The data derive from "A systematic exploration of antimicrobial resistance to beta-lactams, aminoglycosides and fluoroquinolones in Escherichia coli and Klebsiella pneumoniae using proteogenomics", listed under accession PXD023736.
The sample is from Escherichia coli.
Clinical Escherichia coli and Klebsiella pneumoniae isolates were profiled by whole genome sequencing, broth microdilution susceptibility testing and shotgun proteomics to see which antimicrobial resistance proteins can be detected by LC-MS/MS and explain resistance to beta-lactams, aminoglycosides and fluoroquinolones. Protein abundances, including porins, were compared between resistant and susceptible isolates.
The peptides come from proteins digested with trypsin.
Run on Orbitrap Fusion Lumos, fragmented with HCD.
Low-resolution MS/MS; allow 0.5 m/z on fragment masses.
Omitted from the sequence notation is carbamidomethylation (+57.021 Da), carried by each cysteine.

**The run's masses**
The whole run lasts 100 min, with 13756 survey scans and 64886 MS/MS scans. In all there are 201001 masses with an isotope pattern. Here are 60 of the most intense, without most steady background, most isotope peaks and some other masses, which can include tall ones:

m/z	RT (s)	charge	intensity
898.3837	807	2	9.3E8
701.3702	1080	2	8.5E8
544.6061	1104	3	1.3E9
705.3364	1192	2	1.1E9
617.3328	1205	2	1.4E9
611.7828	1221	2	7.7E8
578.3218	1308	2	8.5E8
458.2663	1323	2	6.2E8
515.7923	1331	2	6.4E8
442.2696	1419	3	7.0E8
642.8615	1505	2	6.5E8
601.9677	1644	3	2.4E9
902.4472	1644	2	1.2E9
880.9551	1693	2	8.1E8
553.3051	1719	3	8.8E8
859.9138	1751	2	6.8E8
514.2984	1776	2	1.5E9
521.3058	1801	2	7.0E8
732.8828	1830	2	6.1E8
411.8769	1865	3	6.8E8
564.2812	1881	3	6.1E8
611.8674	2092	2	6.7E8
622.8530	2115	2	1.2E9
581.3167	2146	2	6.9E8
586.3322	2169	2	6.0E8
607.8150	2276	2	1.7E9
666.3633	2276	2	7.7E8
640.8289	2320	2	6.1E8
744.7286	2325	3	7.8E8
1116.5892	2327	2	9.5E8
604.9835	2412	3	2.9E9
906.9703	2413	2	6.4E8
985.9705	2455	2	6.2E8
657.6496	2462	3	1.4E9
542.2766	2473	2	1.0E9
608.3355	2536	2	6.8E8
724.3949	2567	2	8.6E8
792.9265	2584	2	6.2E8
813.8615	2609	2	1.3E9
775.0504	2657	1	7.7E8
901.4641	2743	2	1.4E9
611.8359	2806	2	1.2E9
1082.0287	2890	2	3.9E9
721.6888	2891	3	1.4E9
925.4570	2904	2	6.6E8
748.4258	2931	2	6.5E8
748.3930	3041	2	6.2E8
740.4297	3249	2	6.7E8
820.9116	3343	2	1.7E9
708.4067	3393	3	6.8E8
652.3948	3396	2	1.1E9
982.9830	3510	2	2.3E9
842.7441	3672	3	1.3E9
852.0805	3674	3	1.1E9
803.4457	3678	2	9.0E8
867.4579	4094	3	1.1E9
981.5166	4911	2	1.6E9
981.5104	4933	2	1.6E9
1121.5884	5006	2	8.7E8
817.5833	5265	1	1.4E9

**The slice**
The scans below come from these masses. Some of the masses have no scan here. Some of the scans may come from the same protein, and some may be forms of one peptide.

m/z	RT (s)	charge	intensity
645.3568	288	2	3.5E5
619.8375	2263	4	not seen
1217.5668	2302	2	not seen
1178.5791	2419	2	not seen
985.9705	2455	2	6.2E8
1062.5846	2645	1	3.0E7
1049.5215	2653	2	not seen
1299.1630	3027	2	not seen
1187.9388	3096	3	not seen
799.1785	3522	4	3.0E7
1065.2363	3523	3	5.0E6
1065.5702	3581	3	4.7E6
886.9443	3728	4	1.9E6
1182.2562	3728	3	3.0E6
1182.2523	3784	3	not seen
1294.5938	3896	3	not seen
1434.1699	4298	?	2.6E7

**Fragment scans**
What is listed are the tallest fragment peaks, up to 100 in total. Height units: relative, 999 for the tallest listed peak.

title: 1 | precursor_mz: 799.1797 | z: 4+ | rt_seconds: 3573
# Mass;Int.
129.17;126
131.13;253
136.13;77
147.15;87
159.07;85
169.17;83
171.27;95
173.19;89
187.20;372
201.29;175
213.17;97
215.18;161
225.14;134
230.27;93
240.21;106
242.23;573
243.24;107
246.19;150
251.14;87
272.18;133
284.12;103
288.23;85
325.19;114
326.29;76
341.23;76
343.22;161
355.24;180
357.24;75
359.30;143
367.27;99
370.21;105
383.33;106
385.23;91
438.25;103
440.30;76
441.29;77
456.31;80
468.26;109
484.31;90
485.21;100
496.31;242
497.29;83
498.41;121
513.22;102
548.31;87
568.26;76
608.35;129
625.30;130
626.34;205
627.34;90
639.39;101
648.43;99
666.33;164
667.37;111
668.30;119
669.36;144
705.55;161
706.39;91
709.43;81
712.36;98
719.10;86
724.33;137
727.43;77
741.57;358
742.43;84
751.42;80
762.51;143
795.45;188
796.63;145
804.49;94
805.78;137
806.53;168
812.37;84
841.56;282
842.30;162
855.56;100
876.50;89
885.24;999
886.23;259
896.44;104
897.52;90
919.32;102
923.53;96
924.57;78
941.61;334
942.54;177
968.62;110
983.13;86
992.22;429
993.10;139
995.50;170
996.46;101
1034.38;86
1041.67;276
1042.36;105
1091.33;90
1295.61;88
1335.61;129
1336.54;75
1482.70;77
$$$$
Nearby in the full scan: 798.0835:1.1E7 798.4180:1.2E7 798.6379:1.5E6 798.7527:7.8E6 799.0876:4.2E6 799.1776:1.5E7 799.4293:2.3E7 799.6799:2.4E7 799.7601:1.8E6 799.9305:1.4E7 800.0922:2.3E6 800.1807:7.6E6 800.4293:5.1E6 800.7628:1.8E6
Fragment ions: 147.15 y1; 246.19 y2; 359.30 y3; 496.31 y4; 625.30 y5; 724.33 y6; 795.45 y7; 923.53 y8; 1295.61 y11; 741.57 y13^2+; 841.56 y15^2+; 941.61 y17^2+; 992.22 y18^2+; 1041.67 y19^2+; 1091.33 y20^2+; 242.23 b2; 343.22 b3; 456.31 b4; 513.22 b5; 626.34 b6; 727.43 b7; 855.56 b8; 341.23 y3-18; 225.14 b2-17; 325.19 b3-18; 438.25 b4-18; 709.43 b7-18; 995.50 b10-18; 608.35 b6-18 or y5-17; 885.24 y16^2+ or b18^2+; 497.29 y4 isotope; 627.34 b6 isotope; 996.46 b10-18 isotope
Best match: LQTLGLTQGTVVTISAEGEDEQKAVEHLVK
Assignment confidence: 0.99
Also possible: nothing close
Source protein: Phosphocarrier protein HPr (ptsH, P0AA06)

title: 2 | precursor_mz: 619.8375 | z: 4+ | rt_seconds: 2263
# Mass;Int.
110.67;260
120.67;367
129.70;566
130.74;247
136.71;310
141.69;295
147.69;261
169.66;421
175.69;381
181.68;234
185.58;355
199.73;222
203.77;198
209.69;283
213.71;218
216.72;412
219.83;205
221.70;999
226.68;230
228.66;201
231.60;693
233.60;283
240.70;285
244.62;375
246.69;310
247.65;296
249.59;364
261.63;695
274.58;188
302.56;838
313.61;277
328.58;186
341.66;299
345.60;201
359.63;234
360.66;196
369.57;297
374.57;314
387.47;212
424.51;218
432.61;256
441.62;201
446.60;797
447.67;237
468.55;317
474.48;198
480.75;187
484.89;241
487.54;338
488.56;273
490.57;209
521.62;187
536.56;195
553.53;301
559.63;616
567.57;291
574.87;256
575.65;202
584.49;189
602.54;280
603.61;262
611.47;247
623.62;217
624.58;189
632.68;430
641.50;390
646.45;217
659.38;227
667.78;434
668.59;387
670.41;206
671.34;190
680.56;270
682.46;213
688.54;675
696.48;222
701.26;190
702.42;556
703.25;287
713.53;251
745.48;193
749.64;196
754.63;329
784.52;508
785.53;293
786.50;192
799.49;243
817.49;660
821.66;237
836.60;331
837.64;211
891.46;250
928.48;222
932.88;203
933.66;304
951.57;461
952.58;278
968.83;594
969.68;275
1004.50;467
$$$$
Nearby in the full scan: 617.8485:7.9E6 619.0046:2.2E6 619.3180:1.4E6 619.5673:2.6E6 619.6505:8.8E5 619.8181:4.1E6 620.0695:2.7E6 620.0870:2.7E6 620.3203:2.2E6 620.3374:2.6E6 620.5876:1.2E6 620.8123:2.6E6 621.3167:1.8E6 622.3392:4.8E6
Fragment ions: -
Best match: not identified

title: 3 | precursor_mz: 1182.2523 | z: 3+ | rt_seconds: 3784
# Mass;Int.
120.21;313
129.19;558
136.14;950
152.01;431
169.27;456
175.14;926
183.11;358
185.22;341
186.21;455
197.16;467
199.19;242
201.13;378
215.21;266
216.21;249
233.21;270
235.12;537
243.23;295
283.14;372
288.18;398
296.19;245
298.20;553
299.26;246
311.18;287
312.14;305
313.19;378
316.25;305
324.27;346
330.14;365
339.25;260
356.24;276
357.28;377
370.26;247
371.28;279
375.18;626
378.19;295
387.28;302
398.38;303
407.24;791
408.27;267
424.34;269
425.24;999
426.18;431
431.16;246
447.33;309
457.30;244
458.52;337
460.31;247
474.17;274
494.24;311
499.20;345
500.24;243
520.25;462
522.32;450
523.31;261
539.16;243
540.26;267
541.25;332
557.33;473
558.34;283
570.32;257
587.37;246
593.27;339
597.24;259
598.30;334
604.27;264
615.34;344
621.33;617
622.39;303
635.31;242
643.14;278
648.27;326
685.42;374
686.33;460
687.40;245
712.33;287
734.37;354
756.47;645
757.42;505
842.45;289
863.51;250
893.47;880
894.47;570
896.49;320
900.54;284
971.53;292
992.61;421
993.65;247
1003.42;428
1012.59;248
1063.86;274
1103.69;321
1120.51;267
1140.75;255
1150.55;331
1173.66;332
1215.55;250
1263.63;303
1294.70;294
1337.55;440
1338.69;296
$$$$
Fragment ions: 175.14 y1; 288.18 y2; 387.28 y3; 557.33 y5; 685.42 y6; 756.47 y7; 893.47 y8; 992.61 y9; 1120.51 y10; 1294.70 y12; 712.33 y13^2+; 1063.86 y20^2+; 1003.42 y28^3+; 324.27 b3; 425.24 b4; 370.26 y3-17; 540.26 y5-17; 407.24 b4-18; 621.33 b6-18; 197.16 a2; 296.19 a3; 604.27 y11^2+ or b11^2+; 136.14 immonium Y; 408.27 b4-18 isotope; 622.39 b6-18 isotope; 894.47 y8 isotope; 993.65 y9 isotope
Best match: [-17.0265]-QIVTLTYPHIGNVGTNDADEESSQVHAQGLVIR
Assignment confidence: 0.90
Also possible: nothing close
Source protein: Carbamoyl phosphate synthase small chain (carA, P0A6F2)

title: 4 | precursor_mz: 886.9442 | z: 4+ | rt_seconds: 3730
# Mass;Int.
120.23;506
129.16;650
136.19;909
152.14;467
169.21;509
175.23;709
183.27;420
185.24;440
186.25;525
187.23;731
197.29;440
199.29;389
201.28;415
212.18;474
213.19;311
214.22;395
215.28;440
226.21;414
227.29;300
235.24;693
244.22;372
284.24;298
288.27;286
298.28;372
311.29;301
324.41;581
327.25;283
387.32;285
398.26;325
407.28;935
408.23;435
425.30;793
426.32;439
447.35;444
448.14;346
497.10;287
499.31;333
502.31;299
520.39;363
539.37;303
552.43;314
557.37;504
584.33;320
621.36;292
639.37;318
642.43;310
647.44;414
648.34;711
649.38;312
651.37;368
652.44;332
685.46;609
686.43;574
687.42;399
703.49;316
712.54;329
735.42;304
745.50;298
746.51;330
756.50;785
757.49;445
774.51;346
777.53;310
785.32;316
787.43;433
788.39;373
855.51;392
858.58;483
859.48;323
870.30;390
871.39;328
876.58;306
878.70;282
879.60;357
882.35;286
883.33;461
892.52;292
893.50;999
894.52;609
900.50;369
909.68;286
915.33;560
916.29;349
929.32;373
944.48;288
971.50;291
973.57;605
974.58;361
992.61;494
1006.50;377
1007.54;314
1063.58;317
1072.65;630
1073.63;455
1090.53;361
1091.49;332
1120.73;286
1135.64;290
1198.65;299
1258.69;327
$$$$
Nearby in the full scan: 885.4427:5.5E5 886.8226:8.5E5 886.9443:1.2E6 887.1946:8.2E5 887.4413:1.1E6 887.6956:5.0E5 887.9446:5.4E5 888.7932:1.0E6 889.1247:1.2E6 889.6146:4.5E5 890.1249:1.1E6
The same neutral mass as scan 3, in a different charge state. Recurring here: that scan's y3, y5, y6, y7, y8, y9, y10 and y20^2+.
Fragment ions: 175.23 y1; 288.27 y2; 387.32 y3; 557.37 y5; 685.46 y6; 756.50 y7; 893.50 y8; 992.61 y9; 497.10 y9^2+; 1120.73 y10; 870.30 y16^2+; 1063.58 y20^2+; 1198.65 y23^2+; 425.30 b4; 639.37 b6; 539.37 y5-18; 621.36 b6-18; 136.19 immonium Y; 757.49 y7 isotope; 894.52 y8 isotope
Best match: [-17.0265]-QIVTLTYPHIGNVGTNDADEESSQVHAQGLVIR
Assignment confidence: 0.99
Also possible: nothing close
Source protein: Carbamoyl phosphate synthase small chain (carA, P0A6F2)

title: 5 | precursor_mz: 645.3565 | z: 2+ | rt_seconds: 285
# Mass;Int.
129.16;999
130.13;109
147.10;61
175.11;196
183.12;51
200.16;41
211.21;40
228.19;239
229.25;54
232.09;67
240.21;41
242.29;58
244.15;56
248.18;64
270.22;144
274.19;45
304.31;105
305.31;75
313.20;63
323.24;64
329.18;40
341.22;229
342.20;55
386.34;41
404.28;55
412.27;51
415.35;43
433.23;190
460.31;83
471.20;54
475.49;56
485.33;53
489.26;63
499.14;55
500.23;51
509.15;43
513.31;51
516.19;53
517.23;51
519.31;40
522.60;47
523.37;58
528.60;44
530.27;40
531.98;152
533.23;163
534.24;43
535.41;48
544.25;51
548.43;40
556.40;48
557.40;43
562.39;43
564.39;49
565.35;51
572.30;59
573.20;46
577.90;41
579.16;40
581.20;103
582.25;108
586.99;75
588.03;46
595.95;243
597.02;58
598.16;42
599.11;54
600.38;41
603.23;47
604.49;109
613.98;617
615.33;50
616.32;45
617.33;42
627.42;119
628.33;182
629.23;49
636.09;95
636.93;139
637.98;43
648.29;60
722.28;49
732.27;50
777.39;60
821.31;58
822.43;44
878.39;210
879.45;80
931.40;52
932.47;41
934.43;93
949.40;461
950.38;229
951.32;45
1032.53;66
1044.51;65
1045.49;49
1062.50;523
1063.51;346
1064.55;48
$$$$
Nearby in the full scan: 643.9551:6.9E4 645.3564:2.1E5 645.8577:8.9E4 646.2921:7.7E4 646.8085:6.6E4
Fragment ions: 147.10 y1; 248.18 y2; 533.23 y4; 648.29 y5; 777.39 y6; 878.39 y7; 949.40 y8; 1062.50 y9; 531.98 y9^2+; 595.95 y10^2+; 228.19 b2; 341.22 b3; 412.27 b4; 513.31 b5; 129.16 y1-18; 931.40 y8-18; 1044.51 y9-18; 211.21 b2-17; 323.24 b3-18; 200.16 a2; 313.20 a3; 485.33 a5; 636.09 p-18^2+; 534.24 y4 isotope; 879.45 y7 isotope; 950.38 y8 isotope; 1063.51 y9 isotope
Best match: VKIATEDRETK
Assignment confidence: 0.99
Also possible: nothing close
Source protein: RNA-binding protein YhbY (yhbY, P0AGK6)

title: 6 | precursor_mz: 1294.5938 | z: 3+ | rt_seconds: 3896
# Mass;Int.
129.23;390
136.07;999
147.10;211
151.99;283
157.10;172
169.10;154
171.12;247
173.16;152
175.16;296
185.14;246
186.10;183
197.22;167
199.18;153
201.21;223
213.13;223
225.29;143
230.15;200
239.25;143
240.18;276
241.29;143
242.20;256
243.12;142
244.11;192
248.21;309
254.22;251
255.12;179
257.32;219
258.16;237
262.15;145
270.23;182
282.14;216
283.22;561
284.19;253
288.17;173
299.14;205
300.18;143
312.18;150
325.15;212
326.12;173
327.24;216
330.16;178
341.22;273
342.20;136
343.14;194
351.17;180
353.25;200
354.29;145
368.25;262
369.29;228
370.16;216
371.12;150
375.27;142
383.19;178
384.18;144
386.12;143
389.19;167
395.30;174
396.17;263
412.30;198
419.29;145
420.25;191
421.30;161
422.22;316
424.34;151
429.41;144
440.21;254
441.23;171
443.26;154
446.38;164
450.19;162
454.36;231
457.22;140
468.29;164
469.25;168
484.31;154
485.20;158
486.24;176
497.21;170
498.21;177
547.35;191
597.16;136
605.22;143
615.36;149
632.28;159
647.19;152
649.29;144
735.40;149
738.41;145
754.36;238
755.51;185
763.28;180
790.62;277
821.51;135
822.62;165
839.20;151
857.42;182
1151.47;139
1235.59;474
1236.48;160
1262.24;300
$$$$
Fragment ions: -
Best match: no reliable match

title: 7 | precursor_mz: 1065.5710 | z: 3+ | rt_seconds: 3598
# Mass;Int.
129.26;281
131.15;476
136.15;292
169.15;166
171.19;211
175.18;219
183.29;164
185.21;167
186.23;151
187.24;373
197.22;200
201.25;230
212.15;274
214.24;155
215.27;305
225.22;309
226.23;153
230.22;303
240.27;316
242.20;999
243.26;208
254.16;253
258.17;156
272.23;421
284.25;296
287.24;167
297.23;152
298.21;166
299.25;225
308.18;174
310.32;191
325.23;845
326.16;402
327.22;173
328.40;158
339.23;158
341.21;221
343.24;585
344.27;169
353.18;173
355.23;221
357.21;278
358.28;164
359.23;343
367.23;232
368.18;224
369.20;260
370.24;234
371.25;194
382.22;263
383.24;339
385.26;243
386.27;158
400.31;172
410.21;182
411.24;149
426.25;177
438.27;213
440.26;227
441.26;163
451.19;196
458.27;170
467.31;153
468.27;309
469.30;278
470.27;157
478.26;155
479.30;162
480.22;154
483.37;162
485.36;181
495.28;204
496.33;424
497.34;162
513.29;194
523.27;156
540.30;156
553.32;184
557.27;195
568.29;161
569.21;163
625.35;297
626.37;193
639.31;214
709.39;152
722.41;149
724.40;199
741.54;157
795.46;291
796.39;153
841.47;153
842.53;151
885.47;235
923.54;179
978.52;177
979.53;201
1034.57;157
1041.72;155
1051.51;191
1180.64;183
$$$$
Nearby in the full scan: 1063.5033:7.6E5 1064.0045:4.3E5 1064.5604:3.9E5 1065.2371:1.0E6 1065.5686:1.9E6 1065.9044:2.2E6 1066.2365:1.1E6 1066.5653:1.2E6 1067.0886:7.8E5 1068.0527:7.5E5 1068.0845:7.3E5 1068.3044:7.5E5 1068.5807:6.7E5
Fragment ions: 359.23 y3; 496.33 y4; 625.35 y5; 724.40 y6; 795.46 y7; 923.54 y8; 1180.64 y10; 741.54 y13^2+; 841.47 y15^2+; 1041.72 y19^2+; 242.20 b2; 343.24 b3; 513.29 b5; 341.21 y3-18; 479.30 y4-17; 1034.57 y9-17; 325.23 b3-18; 438.27 b4-18; 495.28 b5-18; 709.39 b7-18; 497.34 y4 isotope; 796.39 y7 isotope
Best match: LQTLGLTQGTVVTISAEGEDEQKAVEHLVK selected as M+1
Assignment confidence: 0.85
Also possible: other (prob. 0.15)
Source protein: Phosphocarrier protein HPr (ptsH, P0AA06)

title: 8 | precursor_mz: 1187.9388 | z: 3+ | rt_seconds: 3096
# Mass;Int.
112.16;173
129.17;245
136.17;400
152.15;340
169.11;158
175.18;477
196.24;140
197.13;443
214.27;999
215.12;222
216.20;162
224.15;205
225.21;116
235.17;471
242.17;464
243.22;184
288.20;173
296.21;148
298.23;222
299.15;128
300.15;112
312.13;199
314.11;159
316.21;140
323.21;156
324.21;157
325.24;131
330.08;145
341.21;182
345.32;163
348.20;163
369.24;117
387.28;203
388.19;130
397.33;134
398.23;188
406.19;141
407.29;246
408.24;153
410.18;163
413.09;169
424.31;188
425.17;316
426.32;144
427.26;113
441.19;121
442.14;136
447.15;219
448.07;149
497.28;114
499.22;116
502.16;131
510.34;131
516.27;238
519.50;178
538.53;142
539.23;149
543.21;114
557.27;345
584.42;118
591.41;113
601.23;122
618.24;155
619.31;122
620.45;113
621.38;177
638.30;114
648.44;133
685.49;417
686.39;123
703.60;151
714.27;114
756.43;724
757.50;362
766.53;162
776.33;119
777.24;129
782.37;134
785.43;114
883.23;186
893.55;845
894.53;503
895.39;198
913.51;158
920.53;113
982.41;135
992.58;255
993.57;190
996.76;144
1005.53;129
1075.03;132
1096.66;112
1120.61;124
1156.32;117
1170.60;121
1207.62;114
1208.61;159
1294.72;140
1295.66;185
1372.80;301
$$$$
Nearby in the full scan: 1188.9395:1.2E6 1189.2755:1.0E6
Relative to scan 4, this peptide measures about 17.05 Da heavier. Recurring here: scan 4's y2, y3, y5, y6, y7, y8, y9 and y10.
Fragment ions: 175.18 y1; 288.20 y2; 387.28 y3; 557.27 y5; 685.49 y6; 756.43 y7; 893.55 y8; 992.58 y9; 1120.61 y10; 1207.62 y11; 1294.72 y12; 242.17 b2; 341.21 b3; 1005.53 b19^2+; 369.24 y3-18; 224.15 b2-18; 323.21 b3-18; 324.21 b3-17; 424.31 b4-18; 214.27 a2; 136.17 immonium Y; 686.39 y6 isotope; 757.50 y7 isotope; 894.53 y8 isotope; 993.57 y9 isotope
Best match: QIVTLTYPHIGNVGTNDADEESSQVHAQGLVIR
Assignment confidence: 0.90
Also possible: nothing close
Source protein: Carbamoyl phosphate synthase small chain (carA, P0A6F2)

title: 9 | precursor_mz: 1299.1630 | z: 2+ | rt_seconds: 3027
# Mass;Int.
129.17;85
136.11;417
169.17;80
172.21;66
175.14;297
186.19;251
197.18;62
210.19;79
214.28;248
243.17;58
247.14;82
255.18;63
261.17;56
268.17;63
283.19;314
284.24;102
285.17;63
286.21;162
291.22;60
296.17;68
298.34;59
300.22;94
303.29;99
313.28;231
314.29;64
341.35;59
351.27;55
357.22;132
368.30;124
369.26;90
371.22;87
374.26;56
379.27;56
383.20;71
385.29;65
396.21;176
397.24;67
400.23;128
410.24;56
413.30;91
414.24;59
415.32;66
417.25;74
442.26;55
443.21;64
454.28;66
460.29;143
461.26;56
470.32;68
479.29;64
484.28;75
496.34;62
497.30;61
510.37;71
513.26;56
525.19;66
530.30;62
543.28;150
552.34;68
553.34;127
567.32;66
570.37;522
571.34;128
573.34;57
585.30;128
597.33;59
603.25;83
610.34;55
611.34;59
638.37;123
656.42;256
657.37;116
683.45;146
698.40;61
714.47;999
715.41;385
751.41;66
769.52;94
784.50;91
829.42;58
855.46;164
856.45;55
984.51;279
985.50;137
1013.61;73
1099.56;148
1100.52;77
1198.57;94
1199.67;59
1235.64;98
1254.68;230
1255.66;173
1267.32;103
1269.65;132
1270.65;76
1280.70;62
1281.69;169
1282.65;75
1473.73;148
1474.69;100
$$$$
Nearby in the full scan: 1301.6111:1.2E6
Fragment ions: 175.14 y1; 570.37 y5; 683.45 y6; 784.50 y7; 984.51 y9; 1099.56 y10; 1198.57 y11; 1269.65 y12; 1473.73 y14; 214.28 b2; 313.28 b3; 460.29 b4; 573.34 b5; 385.29 y3-17; 552.34 y5-18; 553.34 y5-17; 197.18 b2-17; 296.17 b3-17; 442.26 b4-18; 443.21 b4-17; 656.42 b6-18; 186.19 a2; 855.46 b8-18 or y8; 461.26 b4 isotope; 571.34 y5 isotope; 985.50 y9 isotope; 1100.52 y10 isotope; 1199.67 y11 isotope; 1270.65 y12 isotope; 1474.69 y14 isotope
Best match: NVVM[+15.9949]ITAQNHGFAVDEATLPANLR
Assignment confidence: 0.99
Also possible: nothing close
Source protein: Carbamoyl phosphate synthase small chain (carA, P0A6F2)

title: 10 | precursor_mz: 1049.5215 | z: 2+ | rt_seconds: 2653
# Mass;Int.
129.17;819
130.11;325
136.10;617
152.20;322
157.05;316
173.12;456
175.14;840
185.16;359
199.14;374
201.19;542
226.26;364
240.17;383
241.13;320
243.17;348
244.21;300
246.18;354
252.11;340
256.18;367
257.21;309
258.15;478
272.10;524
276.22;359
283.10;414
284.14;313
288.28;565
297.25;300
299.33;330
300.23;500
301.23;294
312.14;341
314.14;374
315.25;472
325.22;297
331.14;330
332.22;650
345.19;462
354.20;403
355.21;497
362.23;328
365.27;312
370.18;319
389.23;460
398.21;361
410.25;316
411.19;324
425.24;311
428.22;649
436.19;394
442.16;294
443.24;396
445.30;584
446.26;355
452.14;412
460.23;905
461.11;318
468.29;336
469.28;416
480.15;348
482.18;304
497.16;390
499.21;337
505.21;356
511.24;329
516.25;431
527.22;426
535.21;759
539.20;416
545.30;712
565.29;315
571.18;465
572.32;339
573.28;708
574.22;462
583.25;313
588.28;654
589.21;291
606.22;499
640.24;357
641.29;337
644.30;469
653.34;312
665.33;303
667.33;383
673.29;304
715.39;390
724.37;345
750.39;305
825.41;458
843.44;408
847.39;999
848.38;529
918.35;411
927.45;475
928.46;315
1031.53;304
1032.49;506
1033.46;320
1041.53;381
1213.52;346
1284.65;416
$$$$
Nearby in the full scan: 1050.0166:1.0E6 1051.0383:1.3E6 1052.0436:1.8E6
Fragment ions: 276.22 y2; 389.23 y3; 460.23 y4; 573.28 y5; 644.30 y6; 715.39 y7; 927.45 y9; 1041.53 y10; 1213.52 y12; 1284.65 y13; 428.22 b5; 442.16 y4-18; 571.18 b6-17; 461.11 y4 isotope; 928.46 y9 isotope
Best match: GAQNGCIIAGDNPDAALALEK
Assignment confidence: 0.90
Also possible: nothing close
Source protein: Carbamoyl phosphate synthase small chain (carA, P0A6F2)

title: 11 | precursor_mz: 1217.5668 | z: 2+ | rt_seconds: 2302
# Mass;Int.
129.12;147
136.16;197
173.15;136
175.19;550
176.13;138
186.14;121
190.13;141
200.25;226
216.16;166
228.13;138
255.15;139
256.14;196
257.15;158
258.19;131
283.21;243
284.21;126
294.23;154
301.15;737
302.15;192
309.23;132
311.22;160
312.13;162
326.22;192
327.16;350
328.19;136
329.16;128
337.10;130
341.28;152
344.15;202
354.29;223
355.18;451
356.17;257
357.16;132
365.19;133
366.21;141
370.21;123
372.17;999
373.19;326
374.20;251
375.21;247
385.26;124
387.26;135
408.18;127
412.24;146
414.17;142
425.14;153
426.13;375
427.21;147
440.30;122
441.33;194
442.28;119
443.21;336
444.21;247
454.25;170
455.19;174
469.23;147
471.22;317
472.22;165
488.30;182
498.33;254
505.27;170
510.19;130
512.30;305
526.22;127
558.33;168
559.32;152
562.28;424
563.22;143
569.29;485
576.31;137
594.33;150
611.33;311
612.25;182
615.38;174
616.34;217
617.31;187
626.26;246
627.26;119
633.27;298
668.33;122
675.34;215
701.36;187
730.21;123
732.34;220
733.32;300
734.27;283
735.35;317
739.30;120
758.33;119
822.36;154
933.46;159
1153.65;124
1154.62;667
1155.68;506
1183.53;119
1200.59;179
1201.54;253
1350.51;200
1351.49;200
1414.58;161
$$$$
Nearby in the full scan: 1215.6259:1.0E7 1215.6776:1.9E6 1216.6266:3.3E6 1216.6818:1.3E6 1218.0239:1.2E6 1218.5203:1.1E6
Fragment ions: -
Best match: none found

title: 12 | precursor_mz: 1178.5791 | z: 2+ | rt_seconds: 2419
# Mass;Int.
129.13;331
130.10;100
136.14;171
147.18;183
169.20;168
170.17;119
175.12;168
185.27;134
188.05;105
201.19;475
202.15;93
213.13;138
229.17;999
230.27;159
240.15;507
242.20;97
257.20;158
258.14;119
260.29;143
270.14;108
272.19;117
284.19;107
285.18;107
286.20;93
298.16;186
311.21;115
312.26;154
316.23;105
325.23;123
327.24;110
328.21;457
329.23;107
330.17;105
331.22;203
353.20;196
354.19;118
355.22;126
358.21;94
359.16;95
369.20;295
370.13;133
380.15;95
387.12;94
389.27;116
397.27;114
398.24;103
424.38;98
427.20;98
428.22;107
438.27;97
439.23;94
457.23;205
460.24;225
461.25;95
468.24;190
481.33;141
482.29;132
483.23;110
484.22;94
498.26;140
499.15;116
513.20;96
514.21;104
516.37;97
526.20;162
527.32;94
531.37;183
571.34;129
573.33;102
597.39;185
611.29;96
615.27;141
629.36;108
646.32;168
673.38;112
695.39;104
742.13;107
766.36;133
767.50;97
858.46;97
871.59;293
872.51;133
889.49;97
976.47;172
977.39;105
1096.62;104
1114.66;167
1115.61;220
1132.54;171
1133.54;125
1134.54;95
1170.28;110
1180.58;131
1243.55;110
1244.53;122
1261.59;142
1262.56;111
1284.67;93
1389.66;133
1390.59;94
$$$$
Fragment ions: 147.18 y1; 389.27 y3; 460.24 y4; 573.33 y5; 1284.67 y13; 514.21 b5; 629.36 b6; 129.13 y1-18; 240.15 b2-18; 298.16 b3-17; 369.20 b4-17; 611.29 b6-18; 358.21 a4; 461.25 y4 isotope
Best match: EKGAQN[+0.9840]GCIIAGDNPDAALALEK
Assignment confidence: 0.50
Also possible: SAWDAINEMNQLSEHILVER selected as M+1 (prob. 0.20); other (prob. 0.30)
Source protein: Carbamoyl phosphate synthase small chain (carA, P0A6F2), if the peptide is right

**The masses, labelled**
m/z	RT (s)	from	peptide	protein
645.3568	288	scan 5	VKIATEDRETK	yhbY
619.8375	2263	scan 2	unassigned	-
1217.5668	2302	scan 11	unassigned	-
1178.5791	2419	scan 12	EKGAQN[+0.9840]GCIIAGDNPDAALALEK (only a guess)	carA, if the peptide is right
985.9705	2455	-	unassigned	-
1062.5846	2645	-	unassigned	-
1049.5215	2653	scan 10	GAQNGCIIAGDNPDAALALEK	carA
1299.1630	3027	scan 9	NVVM[+15.9949]ITAQNHGFAVDEATLPANLR	carA
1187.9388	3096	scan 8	QIVTLTYPHIGNVGTNDADEESSQVHAQGLVIR	carA
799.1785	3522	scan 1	LQTLGLTQGTVVTISAEGEDEQKAVEHLVK	ptsH
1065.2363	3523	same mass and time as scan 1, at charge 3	LQTLGLTQGTVVTISAEGEDEQKAVEHLVK	ptsH
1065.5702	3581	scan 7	LQTLGLTQGTVVTISAEGEDEQKAVEHLVK selected as M+1	ptsH
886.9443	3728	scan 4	[-17.0265]-QIVTLTYPHIGNVGTNDADEESSQVHAQGLVIR	carA
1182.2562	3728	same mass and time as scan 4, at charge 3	[-17.0265]-QIVTLTYPHIGNVGTNDADEESSQVHAQGLVIR	carA
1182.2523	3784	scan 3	[-17.0265]-QIVTLTYPHIGNVGTNDADEESSQVHAQGLVIR	carA
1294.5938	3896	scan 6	unassigned	-
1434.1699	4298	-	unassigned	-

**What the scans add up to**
- Scans 3, 4, 8, 9 and 10: 3 peptides of Carbamoyl phosphate synthase small chain (carA, P0A6F2). These scans cover residues 51-83, 126-146 and 303-326 of its 382 residues. Scan 12 may belong here too.